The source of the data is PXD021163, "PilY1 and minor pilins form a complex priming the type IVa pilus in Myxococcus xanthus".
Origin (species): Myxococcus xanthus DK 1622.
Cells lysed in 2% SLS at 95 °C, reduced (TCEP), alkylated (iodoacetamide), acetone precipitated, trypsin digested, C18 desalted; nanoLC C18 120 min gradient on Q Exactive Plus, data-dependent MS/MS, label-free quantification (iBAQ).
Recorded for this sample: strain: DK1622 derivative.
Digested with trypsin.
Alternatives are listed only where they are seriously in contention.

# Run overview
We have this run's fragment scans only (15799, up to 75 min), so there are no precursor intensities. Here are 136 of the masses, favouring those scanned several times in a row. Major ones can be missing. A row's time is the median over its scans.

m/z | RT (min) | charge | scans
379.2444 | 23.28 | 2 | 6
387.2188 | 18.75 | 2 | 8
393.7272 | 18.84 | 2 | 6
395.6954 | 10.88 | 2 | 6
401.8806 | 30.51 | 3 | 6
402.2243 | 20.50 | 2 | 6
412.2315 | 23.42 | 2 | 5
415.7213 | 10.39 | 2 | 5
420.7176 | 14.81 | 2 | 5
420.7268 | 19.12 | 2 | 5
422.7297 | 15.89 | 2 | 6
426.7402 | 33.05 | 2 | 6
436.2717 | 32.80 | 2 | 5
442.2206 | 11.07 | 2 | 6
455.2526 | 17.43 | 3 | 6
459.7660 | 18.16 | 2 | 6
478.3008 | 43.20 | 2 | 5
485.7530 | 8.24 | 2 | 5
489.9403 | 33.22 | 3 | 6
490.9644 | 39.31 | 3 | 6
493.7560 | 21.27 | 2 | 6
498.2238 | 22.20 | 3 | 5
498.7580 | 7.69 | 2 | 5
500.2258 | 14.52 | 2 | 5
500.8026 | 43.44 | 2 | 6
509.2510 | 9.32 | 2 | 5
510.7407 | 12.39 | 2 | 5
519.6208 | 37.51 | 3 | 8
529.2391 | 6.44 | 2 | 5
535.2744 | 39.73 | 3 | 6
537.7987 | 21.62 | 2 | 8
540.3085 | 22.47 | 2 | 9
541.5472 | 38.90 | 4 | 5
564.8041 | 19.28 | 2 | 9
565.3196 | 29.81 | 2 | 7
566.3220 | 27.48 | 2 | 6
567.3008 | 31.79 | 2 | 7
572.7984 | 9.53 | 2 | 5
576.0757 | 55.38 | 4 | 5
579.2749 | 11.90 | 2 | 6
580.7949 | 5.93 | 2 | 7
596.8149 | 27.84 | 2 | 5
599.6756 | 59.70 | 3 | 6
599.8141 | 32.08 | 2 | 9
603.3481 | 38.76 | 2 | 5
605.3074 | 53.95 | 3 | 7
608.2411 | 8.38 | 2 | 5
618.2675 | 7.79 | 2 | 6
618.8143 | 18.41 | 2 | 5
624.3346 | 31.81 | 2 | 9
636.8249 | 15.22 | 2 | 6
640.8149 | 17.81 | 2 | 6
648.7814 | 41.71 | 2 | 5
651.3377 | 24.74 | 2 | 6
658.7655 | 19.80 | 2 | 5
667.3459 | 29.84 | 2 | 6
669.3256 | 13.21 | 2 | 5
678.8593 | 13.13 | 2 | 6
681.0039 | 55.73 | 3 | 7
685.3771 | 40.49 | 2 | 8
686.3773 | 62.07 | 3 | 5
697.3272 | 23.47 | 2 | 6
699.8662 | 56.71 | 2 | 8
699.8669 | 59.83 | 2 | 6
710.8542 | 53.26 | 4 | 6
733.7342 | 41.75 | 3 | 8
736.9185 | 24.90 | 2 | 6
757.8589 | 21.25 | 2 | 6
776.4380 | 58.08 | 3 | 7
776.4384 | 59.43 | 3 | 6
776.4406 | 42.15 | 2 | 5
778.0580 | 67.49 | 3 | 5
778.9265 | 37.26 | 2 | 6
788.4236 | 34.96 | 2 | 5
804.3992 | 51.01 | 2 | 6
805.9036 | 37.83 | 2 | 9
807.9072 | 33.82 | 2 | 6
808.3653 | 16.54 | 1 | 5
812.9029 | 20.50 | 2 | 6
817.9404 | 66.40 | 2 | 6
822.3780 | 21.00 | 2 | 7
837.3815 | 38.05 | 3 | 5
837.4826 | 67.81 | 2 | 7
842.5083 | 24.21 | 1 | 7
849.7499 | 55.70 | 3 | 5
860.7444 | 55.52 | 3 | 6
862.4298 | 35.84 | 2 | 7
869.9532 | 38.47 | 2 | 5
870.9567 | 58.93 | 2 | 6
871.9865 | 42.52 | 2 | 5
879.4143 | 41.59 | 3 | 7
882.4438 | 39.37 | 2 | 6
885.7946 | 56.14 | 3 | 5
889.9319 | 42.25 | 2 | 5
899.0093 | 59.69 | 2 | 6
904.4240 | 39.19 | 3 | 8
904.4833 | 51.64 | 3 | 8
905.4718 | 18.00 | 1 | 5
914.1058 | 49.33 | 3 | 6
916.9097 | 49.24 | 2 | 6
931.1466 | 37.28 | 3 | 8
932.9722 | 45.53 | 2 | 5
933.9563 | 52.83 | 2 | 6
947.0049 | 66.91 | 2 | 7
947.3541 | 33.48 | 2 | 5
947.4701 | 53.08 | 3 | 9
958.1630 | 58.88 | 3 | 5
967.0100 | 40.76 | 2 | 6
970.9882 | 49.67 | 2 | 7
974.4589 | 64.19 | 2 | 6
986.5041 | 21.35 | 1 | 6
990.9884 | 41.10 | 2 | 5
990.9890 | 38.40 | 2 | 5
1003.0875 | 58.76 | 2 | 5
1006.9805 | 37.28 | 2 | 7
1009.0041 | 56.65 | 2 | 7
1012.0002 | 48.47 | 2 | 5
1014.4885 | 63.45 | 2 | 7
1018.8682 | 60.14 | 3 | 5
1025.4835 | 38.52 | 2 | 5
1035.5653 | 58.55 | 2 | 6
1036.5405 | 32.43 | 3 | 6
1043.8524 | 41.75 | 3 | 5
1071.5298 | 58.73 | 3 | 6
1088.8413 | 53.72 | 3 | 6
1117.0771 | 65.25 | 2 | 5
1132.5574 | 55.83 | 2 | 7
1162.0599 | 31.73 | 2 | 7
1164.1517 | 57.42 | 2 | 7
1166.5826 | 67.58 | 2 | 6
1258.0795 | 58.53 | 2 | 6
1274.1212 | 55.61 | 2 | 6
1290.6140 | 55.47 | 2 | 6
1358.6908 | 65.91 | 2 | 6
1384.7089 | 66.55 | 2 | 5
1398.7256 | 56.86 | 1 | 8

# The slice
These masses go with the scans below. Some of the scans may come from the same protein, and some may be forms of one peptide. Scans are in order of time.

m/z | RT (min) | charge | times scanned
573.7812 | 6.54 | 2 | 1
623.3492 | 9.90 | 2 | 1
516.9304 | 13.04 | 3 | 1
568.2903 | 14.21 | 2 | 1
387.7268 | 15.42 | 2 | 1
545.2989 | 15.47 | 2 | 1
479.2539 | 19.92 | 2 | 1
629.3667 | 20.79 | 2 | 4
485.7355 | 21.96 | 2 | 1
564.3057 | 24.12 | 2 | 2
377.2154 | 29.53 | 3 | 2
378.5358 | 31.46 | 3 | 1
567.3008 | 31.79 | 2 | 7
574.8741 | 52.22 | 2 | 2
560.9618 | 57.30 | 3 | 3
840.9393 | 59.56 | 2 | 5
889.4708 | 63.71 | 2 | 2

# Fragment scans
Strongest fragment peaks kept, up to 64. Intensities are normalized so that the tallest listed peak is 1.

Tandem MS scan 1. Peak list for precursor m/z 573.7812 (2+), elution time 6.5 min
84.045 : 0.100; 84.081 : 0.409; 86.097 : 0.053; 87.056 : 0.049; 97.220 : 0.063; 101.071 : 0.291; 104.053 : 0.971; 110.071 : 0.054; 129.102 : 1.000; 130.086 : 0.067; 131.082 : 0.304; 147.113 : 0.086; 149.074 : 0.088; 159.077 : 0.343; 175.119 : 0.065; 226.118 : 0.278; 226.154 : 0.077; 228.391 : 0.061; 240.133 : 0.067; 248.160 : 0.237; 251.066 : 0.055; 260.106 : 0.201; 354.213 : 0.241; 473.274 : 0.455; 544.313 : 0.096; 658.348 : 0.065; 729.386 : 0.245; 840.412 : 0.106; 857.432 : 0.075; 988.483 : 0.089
Peak identities: {"248.160": "y2", "473.274": "y4", "544.313": "y5", "658.348": "y6", "729.386": "y7", "857.432": "y8", "988.483": "y9", "159.077": "b2", "840.412": "y8-NH3", "131.082": "a2", "226.118": "int PQ", "260.106": "int MQ", "354.213": "int PQK", "84.045": "imm. Q-NH3", "84.081": "imm. K-NH3", "87.056": "imm. N", "101.071": "imm. Q", "104.053": "imm. M"}
Top hit: SAMQANAPQKT (prob. 0.99)

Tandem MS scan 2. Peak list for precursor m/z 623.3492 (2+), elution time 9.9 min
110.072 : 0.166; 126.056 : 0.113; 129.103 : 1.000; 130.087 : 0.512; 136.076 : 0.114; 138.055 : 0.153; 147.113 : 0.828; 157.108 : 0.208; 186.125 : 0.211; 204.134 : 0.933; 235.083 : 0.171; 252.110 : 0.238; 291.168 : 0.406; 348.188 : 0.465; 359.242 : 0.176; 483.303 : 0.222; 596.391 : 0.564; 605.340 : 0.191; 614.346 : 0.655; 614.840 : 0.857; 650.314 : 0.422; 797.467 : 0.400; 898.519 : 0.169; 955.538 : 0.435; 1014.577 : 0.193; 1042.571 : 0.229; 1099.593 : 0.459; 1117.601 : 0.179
Peak identities: {"147.113": "y1", "204.134": "y2", "291.168": "y3", "348.188": "y4", "650.314": "y8", "483.303": "b4", "596.391": "b5", "797.467": "b8", "898.519": "b9", "955.538": "b10", "1042.571": "b11", "1099.593": "b12", "129.103": "y1-H2O", "130.087": "y1-NH3", "186.125": "y2-H2O", "1014.577": "a11", "614.346": "prec-H2O++", "614.840": "prec-NH3++"}
Top hit: RNIVISGGTGSGK (prob. 0.99)

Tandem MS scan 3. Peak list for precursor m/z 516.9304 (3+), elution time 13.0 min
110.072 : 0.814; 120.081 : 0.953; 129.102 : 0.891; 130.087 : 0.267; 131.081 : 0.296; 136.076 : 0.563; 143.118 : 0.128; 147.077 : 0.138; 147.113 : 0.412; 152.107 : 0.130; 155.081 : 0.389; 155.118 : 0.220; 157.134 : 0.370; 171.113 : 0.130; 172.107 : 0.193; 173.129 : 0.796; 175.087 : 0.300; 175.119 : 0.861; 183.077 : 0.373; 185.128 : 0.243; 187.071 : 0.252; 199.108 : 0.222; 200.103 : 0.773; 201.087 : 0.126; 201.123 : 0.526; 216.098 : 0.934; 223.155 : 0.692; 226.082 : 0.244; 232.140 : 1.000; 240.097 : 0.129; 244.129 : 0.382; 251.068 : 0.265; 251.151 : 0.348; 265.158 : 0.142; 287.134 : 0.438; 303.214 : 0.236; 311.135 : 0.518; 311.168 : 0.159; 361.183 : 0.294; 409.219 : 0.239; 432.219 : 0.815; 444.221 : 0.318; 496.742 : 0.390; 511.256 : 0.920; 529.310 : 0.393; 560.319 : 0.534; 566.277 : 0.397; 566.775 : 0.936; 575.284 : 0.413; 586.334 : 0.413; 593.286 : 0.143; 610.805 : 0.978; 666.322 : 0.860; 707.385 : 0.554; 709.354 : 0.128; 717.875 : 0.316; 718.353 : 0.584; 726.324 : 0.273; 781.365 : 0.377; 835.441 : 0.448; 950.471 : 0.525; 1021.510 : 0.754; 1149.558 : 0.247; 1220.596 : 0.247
Peak identities: {"175.119": "y1", "232.140": "y2", "361.183": "y3", "432.219": "y4", "560.319": "y5", "707.385": "y6", "835.441": "y7", "950.471": "y8", "1021.510": "y9", "511.256": "y9++", "1149.558": "y10", "575.284": "y10++", "1220.596": "y11", "610.805": "y11++", "718.353": "y13++", "201.123": "b2", "409.219": "y7-H2O++", "566.277": "y10-H2O++", "566.775": "y10-NH3++", "666.322": "y12-NH3++", "709.354": "y13-H2O++", "311.168": "b3-H2O", "173.129": "a2", "172.107": "int QA-CO", "183.077": "int AE-H2O", "187.071": "int AD", "200.103": "int QA", "201.087": "int AE", "216.098": "int SQ", "287.134": "int SQA", "120.081": "imm. F"}
Top hit: LSQAQADQFKAEGR (prob. 0.99)

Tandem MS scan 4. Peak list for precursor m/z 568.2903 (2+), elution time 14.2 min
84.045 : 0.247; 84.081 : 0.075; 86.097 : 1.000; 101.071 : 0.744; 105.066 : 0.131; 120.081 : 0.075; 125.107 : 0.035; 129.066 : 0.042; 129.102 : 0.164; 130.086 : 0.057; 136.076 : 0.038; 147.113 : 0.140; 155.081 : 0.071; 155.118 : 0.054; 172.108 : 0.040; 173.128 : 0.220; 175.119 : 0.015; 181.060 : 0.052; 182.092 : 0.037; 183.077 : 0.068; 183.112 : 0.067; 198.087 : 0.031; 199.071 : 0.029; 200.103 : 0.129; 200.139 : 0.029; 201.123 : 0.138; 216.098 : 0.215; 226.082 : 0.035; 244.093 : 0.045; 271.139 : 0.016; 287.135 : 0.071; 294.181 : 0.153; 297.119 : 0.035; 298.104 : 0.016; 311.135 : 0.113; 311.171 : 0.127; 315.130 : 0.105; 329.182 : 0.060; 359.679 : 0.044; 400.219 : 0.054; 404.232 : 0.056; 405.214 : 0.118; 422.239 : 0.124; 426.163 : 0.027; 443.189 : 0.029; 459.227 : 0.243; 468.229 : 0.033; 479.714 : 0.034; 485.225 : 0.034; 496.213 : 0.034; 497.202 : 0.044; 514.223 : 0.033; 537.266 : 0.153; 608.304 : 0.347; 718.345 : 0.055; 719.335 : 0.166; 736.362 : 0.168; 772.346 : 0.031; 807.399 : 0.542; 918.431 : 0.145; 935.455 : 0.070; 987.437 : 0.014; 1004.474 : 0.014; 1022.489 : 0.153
Compared with scan 3, this peptide measures about 413.20 Da lighter. Shared peaks include scan 3's b2. Shifted by that mass: that scan's y5 to 147.113 (y1 here), y6 to 294.181 (y2 here), y7 to 422.239 (y3 here), y8 to 537.266 (y4 here), y9 to 608.304 (y5 here).
Peak identities: {"147.113": "y1", "294.181": "y2", "422.239": "y3", "537.266": "y4", "608.304": "y5", "736.362": "y6", "807.399": "y7", "935.455": "y8", "468.229": "y8++", "1022.489": "y9", "201.123": "b2", "329.182": "b3", "400.219": "b4", "129.102": "y1-H2O", "130.086": "y1-NH3", "404.232": "y3-H2O", "405.214": "y3-NH3", "718.345": "y6-H2O", "719.335": "y6-NH3", "359.679": "y6-H2O++", "918.431": "y8-NH3", "459.227": "y8-H2O++", "1004.474": "y9-H2O", "183.112": "b2-H2O", "311.171": "b3-H2O", "173.128": "a2", "172.108": "int QA-CO", "198.087": "int SQ-H2O", "200.103": "int QA", "216.098": "int SQ", "244.093": "int DQ", "271.139": "int AQA", "287.135": "int SQA", "315.130": "int QAD", "443.189": "int QADQ", "84.045": "imm. Q-NH3", "84.081": "imm. K-NH3", "86.097": "imm. L/I", "101.071": "imm. Q", "120.081": "imm. F"}
Top hit: LSQAQADQFK (prob. 0.99)

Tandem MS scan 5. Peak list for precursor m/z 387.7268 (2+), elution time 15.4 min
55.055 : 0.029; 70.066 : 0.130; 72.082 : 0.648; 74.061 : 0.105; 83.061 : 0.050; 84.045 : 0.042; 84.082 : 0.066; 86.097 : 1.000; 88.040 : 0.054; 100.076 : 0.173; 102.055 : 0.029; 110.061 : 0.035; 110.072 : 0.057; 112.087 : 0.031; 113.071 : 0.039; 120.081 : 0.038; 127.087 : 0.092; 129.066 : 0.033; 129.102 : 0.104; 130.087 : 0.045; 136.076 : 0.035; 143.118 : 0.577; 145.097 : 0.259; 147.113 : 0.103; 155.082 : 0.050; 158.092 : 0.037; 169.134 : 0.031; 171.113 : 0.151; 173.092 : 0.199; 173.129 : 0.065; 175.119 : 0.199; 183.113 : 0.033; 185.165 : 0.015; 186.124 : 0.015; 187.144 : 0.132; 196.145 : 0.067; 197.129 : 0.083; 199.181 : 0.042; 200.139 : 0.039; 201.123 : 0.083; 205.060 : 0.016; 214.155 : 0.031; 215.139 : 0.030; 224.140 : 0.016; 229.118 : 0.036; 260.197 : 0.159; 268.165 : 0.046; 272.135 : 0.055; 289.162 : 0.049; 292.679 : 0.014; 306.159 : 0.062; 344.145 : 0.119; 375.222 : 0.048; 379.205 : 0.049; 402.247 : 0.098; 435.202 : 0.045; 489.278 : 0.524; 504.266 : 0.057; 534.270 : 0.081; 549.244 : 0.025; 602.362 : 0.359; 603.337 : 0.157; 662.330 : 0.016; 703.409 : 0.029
Peak identities: {"175.119": "y1", "402.247": "y3", "489.278": "y4", "602.362": "y5", "173.092": "b2", "158.092": "y1-NH3", "292.679": "y5-H2O++", "155.082": "b2-H2O", "268.165": "b3-H2O", "74.061": "a1", "145.097": "a2", "173.129": "int IS-CO", "183.113": "int IS-H2O", "201.123": "int IS", "86.097": "imm. L/I", "112.087": "imm. R-NH3"}
Top hit: TAISNLR (prob. 0.85); alternatively TAISLNR (prob. 0.05)
Two adjacent residues could be the other way round.

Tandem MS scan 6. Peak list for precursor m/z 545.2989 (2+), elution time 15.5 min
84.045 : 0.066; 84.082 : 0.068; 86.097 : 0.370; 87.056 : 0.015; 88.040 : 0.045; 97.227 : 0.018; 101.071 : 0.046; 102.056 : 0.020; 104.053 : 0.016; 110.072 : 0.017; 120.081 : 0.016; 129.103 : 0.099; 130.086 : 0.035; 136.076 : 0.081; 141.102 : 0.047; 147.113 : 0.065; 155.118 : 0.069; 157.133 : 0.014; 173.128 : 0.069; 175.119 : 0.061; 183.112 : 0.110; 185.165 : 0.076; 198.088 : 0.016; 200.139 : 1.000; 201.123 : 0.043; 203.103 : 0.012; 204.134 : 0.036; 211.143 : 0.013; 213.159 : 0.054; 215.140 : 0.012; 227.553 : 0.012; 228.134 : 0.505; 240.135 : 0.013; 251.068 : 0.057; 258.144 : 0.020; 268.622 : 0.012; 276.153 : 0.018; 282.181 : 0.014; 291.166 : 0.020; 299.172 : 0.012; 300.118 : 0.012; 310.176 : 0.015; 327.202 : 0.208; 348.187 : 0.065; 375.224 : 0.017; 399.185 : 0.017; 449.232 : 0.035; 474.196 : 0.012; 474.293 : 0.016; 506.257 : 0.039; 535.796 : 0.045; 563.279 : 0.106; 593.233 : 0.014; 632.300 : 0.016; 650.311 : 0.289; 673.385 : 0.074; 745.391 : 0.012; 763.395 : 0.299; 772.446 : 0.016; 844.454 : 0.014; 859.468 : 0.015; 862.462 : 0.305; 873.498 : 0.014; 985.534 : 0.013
Relative to scan 2, this peptide measures about 156.10 Da lighter. Shared peaks include scan 2's y1, y2, y3, y4 and y8. Moved by the same mass: that scan's b4 to 327.202 (b3 here).
Peak identities: {"147.113": "y1", "204.134": "y2", "291.166": "y3", "348.187": "y4", "449.232": "y5", "506.257": "y6", "563.279": "y7", "650.311": "y8", "763.395": "y9", "862.462": "y10", "228.134": "b2", "327.202": "b3", "129.103": "y1-H2O", "130.086": "y1-NH3", "632.300": "y8-H2O", "745.391": "y9-H2O", "844.454": "y10-H2O", "310.176": "b3-NH3", "87.056": "a1", "200.139": "a2", "173.128": "int IS-CO", "183.112": "int IS-H2O", "185.165": "int IV-CO", "201.123": "int IS", "213.159": "int IV", "240.135": "int ISG-H2O", "258.144": "int ISG", "84.082": "imm. K-NH3", "86.097": "imm. L/I"}
Top hit: NIVISGGTGSGK (prob. 0.99)
Another precursor seems to contribute: QSTVAQVVEK (2+), giving y2 276.153, y3 375.224, y4 474.293, y6 673.385, y8 873.498

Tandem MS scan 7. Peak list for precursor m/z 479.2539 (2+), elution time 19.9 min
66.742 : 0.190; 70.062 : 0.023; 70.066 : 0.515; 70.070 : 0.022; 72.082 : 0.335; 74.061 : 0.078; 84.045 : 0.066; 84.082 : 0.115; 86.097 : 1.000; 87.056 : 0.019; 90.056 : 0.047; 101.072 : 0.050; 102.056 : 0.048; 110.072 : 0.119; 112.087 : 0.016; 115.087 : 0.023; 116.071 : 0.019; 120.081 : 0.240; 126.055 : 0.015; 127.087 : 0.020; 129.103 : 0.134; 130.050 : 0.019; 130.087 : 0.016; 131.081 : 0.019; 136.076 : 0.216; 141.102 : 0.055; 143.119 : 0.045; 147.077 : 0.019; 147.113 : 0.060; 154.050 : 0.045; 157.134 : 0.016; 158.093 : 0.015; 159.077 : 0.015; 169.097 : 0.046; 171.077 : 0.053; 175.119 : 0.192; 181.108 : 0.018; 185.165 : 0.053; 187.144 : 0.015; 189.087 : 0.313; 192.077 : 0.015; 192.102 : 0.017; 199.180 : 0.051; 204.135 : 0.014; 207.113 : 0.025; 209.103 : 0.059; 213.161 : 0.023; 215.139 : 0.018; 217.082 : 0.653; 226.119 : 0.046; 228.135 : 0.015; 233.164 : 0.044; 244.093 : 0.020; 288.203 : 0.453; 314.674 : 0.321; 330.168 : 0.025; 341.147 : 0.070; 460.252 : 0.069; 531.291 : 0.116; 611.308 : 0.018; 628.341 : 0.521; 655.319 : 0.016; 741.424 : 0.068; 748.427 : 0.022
Peak identities: {"175.119": "y1", "288.203": "y2", "460.252": "y4", "531.291": "y5", "628.341": "y6", "314.674": "y6++", "741.424": "y7", "217.082": "b2", "330.168": "b3", "158.093": "y1-NH3", "611.308": "y6-NH3", "189.087": "a2", "141.102": "int PA-CO", "169.097": "int PA", "226.119": "int PAG", "244.093": "int AGD", "341.147": "int PAGD", "70.066": "imm. P", "84.045": "imm. E-H2O", "86.097": "imm. L/I", "102.056": "imm. E", "112.087": "imm. R-NH3"}
Top hit: SELPAGDIR (prob. 0.99)

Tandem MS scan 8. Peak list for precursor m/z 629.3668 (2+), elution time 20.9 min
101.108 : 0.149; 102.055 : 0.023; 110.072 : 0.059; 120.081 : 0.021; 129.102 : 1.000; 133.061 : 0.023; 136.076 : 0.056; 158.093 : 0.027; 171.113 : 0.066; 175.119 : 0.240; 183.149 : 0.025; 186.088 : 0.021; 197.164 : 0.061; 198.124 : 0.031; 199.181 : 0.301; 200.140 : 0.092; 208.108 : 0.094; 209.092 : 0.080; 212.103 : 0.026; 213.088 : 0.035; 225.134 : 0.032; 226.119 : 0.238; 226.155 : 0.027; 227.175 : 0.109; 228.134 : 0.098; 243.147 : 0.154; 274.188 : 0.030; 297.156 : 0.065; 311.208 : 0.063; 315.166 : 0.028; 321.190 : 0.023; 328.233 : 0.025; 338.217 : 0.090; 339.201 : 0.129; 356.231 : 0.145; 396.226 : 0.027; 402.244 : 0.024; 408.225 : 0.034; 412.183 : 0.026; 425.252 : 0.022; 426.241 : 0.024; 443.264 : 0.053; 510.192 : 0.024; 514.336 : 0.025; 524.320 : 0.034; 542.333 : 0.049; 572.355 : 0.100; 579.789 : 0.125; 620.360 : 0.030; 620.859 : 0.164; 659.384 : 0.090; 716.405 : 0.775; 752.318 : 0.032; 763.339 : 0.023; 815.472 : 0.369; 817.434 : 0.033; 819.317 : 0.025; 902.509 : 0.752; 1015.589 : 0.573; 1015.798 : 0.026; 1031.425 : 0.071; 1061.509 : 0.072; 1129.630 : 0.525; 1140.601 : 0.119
Peak identities: {"175.119": "y1", "274.188": "y2", "402.244": "y3", "572.355": "y5", "659.384": "y6", "716.405": "y7", "815.472": "y8", "902.509": "y9", "1015.589": "y10", "1129.630": "y11", "243.147": "b2", "356.231": "b3", "443.264": "b4", "542.333": "b5", "158.093": "y1-NH3", "321.190": "y6-H2O++", "225.134": "b2-H2O", "226.119": "b2-NH3", "338.217": "b3-H2O", "339.201": "b3-NH3", "425.252": "b4-H2O", "426.241": "b4-NH3", "524.320": "b5-H2O", "101.108": "a1", "328.233": "a3", "514.336": "a5", "620.360": "prec-H2O++", "620.859": "prec-NH3++", "171.113": "int GL", "200.140": "int NL-CO", "228.134": "int NL", "297.156": "int NLS-H2O", "315.166": "int NLS"}
Top hit: KNLSVGSGLQVR (prob. 0.99)

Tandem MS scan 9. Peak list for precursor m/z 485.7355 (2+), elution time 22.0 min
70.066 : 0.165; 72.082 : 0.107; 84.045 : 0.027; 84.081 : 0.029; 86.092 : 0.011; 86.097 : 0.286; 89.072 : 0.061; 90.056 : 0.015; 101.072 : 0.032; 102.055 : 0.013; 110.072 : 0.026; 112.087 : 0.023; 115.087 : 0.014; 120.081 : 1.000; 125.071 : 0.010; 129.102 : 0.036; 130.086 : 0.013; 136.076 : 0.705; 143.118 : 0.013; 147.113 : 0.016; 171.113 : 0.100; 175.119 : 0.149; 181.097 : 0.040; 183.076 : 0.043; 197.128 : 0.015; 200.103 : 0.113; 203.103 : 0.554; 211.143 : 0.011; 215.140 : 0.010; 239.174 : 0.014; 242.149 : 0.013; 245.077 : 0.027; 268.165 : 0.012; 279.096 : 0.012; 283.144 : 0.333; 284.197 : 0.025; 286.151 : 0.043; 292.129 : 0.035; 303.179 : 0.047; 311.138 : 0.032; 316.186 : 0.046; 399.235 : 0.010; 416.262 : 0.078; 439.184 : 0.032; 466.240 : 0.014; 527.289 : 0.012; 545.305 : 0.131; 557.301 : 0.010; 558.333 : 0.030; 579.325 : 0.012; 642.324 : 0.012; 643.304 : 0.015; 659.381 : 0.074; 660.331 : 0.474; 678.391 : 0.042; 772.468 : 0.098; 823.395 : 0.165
Peak identities: {"175.119": "y1", "303.179": "y2", "416.262": "y3", "545.305": "y4", "660.331": "y5", "823.395": "y6", "311.138": "b2", "286.151": "y2-NH3", "399.235": "y3-NH3", "527.289": "y4-H2O", "642.324": "y5-H2O", "643.304": "y5-NH3", "283.144": "a2", "242.149": "int LQ", "245.077": "int DE", "279.096": "int YD", "84.045": "imm. E-H2O", "86.097": "imm. L/I", "101.072": "imm. Q", "102.055": "imm. E", "112.087": "imm. R-NH3", "120.081": "imm. F", "136.076": "imm. Y"}
Top hit: FYDELQR (prob. 0.99)

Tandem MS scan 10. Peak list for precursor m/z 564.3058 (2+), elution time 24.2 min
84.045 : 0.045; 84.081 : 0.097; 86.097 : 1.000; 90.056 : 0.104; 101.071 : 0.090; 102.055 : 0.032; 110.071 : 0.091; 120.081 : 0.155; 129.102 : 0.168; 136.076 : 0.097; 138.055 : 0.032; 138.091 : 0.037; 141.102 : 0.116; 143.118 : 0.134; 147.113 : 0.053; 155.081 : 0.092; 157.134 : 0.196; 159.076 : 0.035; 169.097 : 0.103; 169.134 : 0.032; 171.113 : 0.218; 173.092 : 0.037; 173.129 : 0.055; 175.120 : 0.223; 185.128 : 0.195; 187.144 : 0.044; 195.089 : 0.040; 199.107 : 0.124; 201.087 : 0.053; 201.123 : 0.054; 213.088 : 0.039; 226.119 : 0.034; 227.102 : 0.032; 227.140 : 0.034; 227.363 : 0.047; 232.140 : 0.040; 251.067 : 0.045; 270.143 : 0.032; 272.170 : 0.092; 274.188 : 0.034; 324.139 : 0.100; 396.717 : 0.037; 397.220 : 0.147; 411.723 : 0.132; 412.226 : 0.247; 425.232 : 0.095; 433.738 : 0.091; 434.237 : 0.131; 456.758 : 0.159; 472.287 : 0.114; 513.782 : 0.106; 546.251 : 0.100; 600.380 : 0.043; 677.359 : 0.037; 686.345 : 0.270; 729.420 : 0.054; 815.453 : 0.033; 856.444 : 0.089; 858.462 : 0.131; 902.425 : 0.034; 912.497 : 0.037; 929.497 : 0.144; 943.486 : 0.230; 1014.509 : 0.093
Peak identities: {"175.120": "y1", "600.380": "y5", "729.420": "y6", "858.462": "y7", "929.497": "y8", "513.782": "y9++", "199.107": "b2", "270.143": "b3", "171.113": "a2", "84.045": "imm. E-H2O", "86.097": "imm. L/I", "101.071": "imm. Q", "102.055": "imm. E"}
Top hit: TPAEEAILQR (prob. 0.99)

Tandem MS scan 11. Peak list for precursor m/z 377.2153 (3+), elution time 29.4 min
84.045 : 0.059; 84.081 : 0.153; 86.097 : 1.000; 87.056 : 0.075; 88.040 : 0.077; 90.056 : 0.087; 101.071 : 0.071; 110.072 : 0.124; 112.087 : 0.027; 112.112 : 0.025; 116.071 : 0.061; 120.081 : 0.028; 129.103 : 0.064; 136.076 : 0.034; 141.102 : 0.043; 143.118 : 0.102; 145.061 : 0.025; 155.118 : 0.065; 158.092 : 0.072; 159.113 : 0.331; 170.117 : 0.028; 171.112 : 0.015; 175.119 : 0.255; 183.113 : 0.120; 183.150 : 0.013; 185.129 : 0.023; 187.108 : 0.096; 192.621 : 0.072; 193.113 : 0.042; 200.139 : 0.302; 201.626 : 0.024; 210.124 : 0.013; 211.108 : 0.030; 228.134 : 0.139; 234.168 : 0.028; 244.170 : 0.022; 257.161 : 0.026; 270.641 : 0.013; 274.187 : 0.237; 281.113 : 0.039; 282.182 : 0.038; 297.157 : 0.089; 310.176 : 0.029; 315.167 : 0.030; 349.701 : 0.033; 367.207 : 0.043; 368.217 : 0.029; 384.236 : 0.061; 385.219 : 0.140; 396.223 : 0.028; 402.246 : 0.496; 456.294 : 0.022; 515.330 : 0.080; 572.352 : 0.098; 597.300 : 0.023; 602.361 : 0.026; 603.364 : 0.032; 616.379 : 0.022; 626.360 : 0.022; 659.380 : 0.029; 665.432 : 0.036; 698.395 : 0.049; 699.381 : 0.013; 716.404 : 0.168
Compared with scan 8, this peptide measures about 128.09 Da lighter. The peaks in common include scan 8's y1, y2, y3, y5, y6 and y7. Moved by the same mass: scan 8's b3 to 228.134 (b2 here), b4 to 315.167 (b3 here).
Peak identities: {"175.119": "y1", "274.187": "y2", "402.246": "y3", "201.626": "y3++", "515.330": "y4", "572.352": "y5", "659.380": "y6", "716.404": "y7", "228.134": "b2", "315.167": "b3", "158.092": "y1-NH3", "257.161": "y2-NH3", "384.236": "y3-H2O", "385.219": "y3-NH3", "193.113": "y3-NH3++", "698.395": "y7-H2O", "699.381": "y7-NH3", "349.701": "y7-H2O++", "210.124": "b2-H2O", "211.108": "b2-NH3", "297.157": "b3-H2O", "396.223": "b4-H2O", "597.300": "b7-H2O", "87.056": "a1", "200.139": "a2", "143.118": "int GL-CO", "145.061": "int GS", "159.113": "int SV-CO", "171.112": "int GL", "187.108": "int SV", "84.045": "imm. Q-NH3", "86.097": "imm. L/I", "101.071": "imm. Q", "112.087": "imm. R-NH3"}
Top hit: NLSVGSGLQVR (prob. 0.99)

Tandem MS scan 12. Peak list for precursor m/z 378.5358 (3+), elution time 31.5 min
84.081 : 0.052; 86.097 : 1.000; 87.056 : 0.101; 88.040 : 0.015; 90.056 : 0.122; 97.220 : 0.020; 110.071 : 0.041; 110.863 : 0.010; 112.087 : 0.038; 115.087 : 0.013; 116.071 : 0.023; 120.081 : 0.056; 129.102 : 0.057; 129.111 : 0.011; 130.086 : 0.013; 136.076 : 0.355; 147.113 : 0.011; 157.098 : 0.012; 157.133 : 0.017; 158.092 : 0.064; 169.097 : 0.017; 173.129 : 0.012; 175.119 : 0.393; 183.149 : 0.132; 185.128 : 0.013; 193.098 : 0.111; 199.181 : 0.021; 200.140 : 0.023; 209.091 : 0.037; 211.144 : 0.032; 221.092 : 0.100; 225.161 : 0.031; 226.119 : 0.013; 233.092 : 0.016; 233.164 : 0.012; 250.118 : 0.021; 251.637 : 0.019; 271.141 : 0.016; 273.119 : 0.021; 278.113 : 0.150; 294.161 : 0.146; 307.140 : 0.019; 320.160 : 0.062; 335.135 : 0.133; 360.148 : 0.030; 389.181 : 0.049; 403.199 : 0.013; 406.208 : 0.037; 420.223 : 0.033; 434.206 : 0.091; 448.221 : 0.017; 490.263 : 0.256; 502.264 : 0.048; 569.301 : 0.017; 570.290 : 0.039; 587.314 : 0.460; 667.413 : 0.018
Peak identities: {"175.119": "y1", "490.263": "y4", "587.314": "y5", "294.161": "y5++", "157.098": "b2", "320.160": "b3", "434.206": "b4", "158.092": "y1-NH3", "273.119": "y2-NH3", "360.148": "y3-NH3", "569.301": "y5-H2O", "570.290": "y5-NH3", "129.102": "a2", "406.208": "a4", "183.149": "int IP-CO", "193.098": "int GY-CO", "211.144": "int IP", "221.092": "int GY", "250.118": "int YN-CO", "278.113": "int YN", "335.135": "int GYN", "448.221": "int GYNI", "86.097": "imm. L/I", "87.056": "imm. N", "88.040": "imm. D", "112.087": "imm. R-NH3", "136.076": "imm. Y"}
Top hit: VGYNIPLSDR (prob. 0.99)

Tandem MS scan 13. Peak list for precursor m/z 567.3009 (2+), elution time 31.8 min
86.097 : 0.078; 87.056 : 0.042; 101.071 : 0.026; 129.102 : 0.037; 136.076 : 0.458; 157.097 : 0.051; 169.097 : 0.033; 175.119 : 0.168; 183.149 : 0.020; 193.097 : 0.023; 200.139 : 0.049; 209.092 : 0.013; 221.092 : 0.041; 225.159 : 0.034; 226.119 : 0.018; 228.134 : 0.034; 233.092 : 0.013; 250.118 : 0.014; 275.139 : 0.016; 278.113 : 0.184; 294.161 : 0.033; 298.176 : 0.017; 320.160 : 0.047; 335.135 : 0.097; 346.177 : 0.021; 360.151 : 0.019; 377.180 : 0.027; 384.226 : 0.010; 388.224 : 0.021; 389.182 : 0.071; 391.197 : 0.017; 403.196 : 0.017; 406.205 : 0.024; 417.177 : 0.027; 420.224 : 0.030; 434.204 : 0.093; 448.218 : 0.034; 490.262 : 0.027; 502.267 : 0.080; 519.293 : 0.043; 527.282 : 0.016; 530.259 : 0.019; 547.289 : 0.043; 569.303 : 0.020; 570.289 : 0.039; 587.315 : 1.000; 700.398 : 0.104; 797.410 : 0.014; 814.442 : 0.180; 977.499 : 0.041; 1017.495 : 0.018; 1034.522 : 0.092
Same neutral mass as scan 12, at another charge and at about the same time. Recurring here: scan 12's b2, b3, b4, y1, y4, y5 and y5++.
Peak identities: {"175.119": "y1", "377.180": "y3", "490.262": "y4", "587.315": "y5", "294.161": "y5++", "700.398": "y6", "814.442": "y7", "977.499": "y8", "1034.522": "y9", "157.097": "b2", "320.160": "b3", "434.204": "b4", "547.289": "b5", "360.151": "y3-NH3", "569.303": "y5-H2O", "570.289": "y5-NH3", "797.410": "y7-NH3", "1017.495": "y9-NH3", "417.177": "b4-NH3", "530.259": "b5-NH3", "129.102": "a2", "519.293": "a5", "193.097": "int GY-CO", "200.139": "int NI-CO", "221.092": "int GY", "228.134": "int NI", "250.118": "int YN-CO", "278.113": "int YN", "298.176": "int PLS", "335.135": "int GYN", "391.197": "int YNI", "448.218": "int GYNI", "86.097": "imm. L/I", "87.056": "imm. N", "136.076": "imm. Y"}
Top hit: VGYNIPLSDR (prob. 0.99)

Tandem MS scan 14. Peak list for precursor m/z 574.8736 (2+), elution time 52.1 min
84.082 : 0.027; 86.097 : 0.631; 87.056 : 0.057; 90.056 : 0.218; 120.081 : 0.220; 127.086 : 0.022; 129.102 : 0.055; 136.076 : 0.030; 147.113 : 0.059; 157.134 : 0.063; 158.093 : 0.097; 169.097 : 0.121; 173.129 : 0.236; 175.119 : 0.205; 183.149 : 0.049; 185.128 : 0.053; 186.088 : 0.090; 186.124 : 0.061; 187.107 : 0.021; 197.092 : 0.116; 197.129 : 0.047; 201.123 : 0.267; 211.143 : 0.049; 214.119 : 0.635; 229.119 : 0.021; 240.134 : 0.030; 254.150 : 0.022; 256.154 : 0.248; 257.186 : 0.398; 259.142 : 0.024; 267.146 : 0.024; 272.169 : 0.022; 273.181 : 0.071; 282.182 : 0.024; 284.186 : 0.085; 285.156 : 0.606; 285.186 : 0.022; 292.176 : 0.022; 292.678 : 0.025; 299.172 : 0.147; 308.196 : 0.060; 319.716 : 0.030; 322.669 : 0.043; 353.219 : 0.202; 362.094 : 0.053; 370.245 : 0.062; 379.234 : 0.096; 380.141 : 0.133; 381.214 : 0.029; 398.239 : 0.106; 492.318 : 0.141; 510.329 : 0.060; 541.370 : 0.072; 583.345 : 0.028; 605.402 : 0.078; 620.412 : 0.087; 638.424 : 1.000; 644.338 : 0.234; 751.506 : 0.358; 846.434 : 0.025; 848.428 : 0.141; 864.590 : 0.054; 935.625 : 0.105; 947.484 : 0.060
Peak identities: {"147.113": "y1", "541.370": "y5", "638.424": "y6", "319.716": "y6++", "751.506": "y7", "864.590": "y8", "935.625": "y9", "214.119": "b2", "285.156": "b3", "398.239": "b4", "129.102": "y1-H2O", "197.092": "b2-NH3", "267.146": "b3-H2O", "381.214": "b4-NH3", "186.124": "a2", "370.245": "a4", "157.134": "int AI-CO", "158.093": "int NA-CO", "183.149": "int IP-CO", "185.128": "int AI", "186.088": "int NA", "211.143": "int IP", "282.182": "int PLA", "299.172": "int NAI", "308.196": "int IPP", "379.234": "int PPLA", "492.318": "int PPLAL", "84.082": "imm. K-NH3", "86.097": "imm. L/I", "87.056": "imm. N"}
Top hit: VNAIIPPLALK (prob. 0.99)

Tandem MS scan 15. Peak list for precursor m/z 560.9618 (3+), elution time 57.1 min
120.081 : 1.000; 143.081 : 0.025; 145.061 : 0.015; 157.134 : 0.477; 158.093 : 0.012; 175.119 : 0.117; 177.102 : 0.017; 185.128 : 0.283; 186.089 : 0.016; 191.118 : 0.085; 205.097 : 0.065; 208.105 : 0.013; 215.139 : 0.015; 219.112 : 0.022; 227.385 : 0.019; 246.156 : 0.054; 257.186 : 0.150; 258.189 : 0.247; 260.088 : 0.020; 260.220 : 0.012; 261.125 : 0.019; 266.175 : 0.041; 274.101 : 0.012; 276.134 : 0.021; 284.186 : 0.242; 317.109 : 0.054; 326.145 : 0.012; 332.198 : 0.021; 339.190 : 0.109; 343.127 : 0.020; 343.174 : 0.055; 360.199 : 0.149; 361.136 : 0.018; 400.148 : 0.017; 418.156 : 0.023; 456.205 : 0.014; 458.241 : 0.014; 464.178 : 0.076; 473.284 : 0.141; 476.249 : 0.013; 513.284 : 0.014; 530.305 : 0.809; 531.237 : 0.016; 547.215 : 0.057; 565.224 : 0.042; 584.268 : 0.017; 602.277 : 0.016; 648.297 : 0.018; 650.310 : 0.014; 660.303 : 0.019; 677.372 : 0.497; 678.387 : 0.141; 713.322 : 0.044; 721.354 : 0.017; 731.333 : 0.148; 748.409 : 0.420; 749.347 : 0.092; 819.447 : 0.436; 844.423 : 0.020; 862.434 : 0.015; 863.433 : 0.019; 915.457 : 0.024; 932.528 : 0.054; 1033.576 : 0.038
Peak identities: {"175.119": "y1", "246.156": "y2", "360.199": "y3", "473.284": "y4", "530.305": "y5", "677.372": "y6", "339.190": "y6++", "748.409": "y7", "819.447": "y8", "932.528": "y9", "1033.576": "y10", "185.128": "b2", "332.198": "b3", "476.249": "b5", "648.297": "b7", "749.347": "b8", "862.434": "b9", "158.093": "y1-NH3", "343.174": "y3-NH3", "513.284": "y5-NH3", "458.241": "b5-H2O", "731.333": "b8-H2O", "844.423": "b9-H2O", "915.457": "b10-H2O", "157.134": "a2", "721.354": "a8", "143.081": "int AA", "145.061": "int GS", "177.102": "int FG-CO", "186.089": "int NA", "191.118": "int AF-CO", "205.097": "int FG", "215.139": "int TI", "219.112": "int AF", "260.088": "int SGD", "274.101": "int GDT", "276.134": "int AFG", "317.109": "int GSGD", "361.136": "int SGDT", "120.081": "imm. F"}
Top hit: ALFGSGDTIAAFGLNAR (prob. 0.99)

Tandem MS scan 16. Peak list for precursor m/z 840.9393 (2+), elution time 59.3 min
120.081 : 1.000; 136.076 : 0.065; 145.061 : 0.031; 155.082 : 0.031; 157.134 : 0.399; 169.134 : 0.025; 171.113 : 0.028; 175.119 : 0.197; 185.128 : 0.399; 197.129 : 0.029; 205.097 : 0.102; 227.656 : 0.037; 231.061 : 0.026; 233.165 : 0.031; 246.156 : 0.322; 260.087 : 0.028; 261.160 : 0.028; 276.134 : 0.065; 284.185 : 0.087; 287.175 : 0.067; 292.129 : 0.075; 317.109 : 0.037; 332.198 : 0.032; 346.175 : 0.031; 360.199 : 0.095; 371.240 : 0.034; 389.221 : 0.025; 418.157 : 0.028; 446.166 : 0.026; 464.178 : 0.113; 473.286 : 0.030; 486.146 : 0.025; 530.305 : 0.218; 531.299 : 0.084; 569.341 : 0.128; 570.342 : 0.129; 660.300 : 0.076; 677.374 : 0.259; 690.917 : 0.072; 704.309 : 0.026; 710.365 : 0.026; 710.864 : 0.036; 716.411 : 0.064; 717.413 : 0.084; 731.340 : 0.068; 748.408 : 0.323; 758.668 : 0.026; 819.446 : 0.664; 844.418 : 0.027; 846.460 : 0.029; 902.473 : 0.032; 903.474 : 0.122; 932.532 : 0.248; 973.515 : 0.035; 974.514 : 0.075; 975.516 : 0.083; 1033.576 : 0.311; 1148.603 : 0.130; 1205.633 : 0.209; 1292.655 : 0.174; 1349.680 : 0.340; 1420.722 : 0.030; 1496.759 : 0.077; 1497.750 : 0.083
Same neutral mass as scan 15, in a different charge state, but 2 min later. The peaks in common include scan 15's y3, y4, y5, y6, y7, y8, y9 and y10.
Peak identities: {"175.119": "y1", "246.156": "y2", "360.199": "y3", "473.286": "y4", "530.305": "y5", "677.374": "y6", "748.408": "y7", "819.446": "y8", "932.532": "y9", "1033.576": "y10", "1148.603": "y11", "1205.633": "y12", "1292.655": "y13", "1349.680": "y14", "1496.759": "y15", "185.128": "b2", "332.198": "b3", "389.221": "b4", "731.340": "b8-H2O", "844.418": "b9-H2O", "157.134": "a2", "145.061": "int GS", "171.113": "int GL", "205.097": "int FG", "233.165": "int LF-CO", "260.087": "int SGD", "261.160": "int LF", "276.134": "int AFG", "292.129": "int FGS", "317.109": "int GSGD", "120.081": "imm. F", "1497.750": "y15 isotope"}
Top hit: ALFGSGDTIAAFGLNAR (prob. 0.99)

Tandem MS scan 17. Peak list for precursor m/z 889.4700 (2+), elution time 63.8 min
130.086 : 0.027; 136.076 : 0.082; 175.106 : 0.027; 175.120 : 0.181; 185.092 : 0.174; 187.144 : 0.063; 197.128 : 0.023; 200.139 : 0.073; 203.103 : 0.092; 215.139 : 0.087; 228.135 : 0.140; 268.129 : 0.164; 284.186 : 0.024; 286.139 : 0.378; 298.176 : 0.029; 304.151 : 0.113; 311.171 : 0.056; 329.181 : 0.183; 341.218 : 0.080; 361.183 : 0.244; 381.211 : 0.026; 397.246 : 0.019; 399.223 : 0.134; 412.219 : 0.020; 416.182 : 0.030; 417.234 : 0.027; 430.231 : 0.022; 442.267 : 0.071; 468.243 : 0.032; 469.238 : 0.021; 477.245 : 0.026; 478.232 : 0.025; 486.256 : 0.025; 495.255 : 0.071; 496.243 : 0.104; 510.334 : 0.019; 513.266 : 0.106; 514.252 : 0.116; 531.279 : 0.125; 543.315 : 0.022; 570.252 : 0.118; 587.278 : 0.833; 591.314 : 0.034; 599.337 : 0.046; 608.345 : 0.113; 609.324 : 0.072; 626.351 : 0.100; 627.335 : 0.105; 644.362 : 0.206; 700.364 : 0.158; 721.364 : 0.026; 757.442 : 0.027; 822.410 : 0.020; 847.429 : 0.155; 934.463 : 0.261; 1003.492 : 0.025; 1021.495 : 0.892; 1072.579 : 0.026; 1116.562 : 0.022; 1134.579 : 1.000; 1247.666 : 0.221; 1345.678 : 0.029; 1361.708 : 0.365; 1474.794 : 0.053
Peak identities: {"175.120": "y1", "361.183": "y3", "587.278": "y5", "700.364": "y6", "847.429": "y7", "934.463": "y8", "1021.495": "y9", "1134.579": "y10", "1247.666": "y11", "1361.708": "y12", "203.103": "b2", "304.151": "b3", "417.234": "b4", "531.279": "b5", "644.362": "b6", "757.442": "b7", "570.252": "y5-NH3", "1003.492": "y9-H2O", "1116.562": "y10-H2O", "185.092": "b2-H2O", "286.139": "b3-H2O", "399.223": "b4-H2O", "513.266": "b5-H2O", "514.252": "b5-NH3", "626.351": "b6-H2O", "627.335": "b6-NH3", "175.106": "a2", "187.144": "int TL-CO", "197.128": "int TL-H2O", "200.139": "int LN-CO", "215.139": "int TL", "228.135": "int LN", "311.171": "int TLN-H2O", "329.181": "int TLN", "341.218": "int LNI", "430.231": "int TTLN", "442.267": "int TLNI"}
Top hit: TTTLNIISSFIPEGER (prob. 0.99)

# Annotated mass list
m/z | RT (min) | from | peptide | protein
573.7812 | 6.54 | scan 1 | SAMQANAPQKT | Uncharacterized protein (Q1D482)
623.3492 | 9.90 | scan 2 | RNIVISGGTGSGK | Type II/IV secretion system protein (Q1D7R3)
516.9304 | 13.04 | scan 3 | LSQAQADQFKAEGR | Uncharacterized protein (Q1D482)
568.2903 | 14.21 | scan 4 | LSQAQADQFK | Uncharacterized protein (Q1D482)
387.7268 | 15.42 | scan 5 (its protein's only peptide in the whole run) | TAISNLR | Uncharacterized protein (Q1D064) (rests on one peptide)
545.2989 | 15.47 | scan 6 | NIVISGGTGSGK | Type II/IV secretion system protein (Q1D7R3)
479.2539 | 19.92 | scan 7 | SELPAGDIR | Farnesoic acid O-methyl transferase domain-containing protein (Q1D019)
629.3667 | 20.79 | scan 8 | KNLSVGSGLQVR | Outer membrane protein beta-barrel domain-containing protein (Q1CVR0)
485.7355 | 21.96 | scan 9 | FYDELQR | Type II/IV secretion system protein (Q1D7R3)
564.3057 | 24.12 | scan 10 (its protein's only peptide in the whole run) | TPAEEAILQR | Uncharacterized protein (Q1DD64) (rests on one peptide)
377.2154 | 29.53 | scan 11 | NLSVGSGLQVR | Outer membrane protein beta-barrel domain-containing protein (Q1CVR0)
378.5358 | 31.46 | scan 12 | VGYNIPLSDR | Outer membrane protein beta-barrel domain-containing protein (Q1CVR0)
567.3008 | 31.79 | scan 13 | VGYNIPLSDR | Outer membrane protein beta-barrel domain-containing protein (Q1CVR0)
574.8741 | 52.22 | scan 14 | VNAIIPPLALK | Type II/IV secretion system protein (Q1D7R3)
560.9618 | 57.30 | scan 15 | ALFGSGDTIAAFGLNAR | Outer membrane protein beta-barrel domain-containing protein (Q1CVR0)
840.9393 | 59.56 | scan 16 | ALFGSGDTIAAFGLNAR | Outer membrane protein beta-barrel domain-containing protein (Q1CVR0)
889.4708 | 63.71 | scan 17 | TTTLNIISSFIPEGER | Type II/IV secretion system protein (Q1D7R3)

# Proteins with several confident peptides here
- Scans 1, 3 and 4: 3 peptides of Uncharacterized protein (MXAN_4368, Q1D482). These scans cover residues 72-85 and 123-133 of its 133 residues.
- Scans 2, 6, 9, 14 and 17: 5 peptides of Type II/IV secretion system protein (MXAN_3107, Q1D7R3). These scans cover residues 321-331, 372-400 and 576-582 of its 595 residues.
- Scans 8, 11, 12, 13, 15 and 16: 4 peptides of Outer membrane protein beta-barrel domain-containing protein (MXAN_7407, Q1CVR0). These scans cover residues 92-130 of its 207 residues.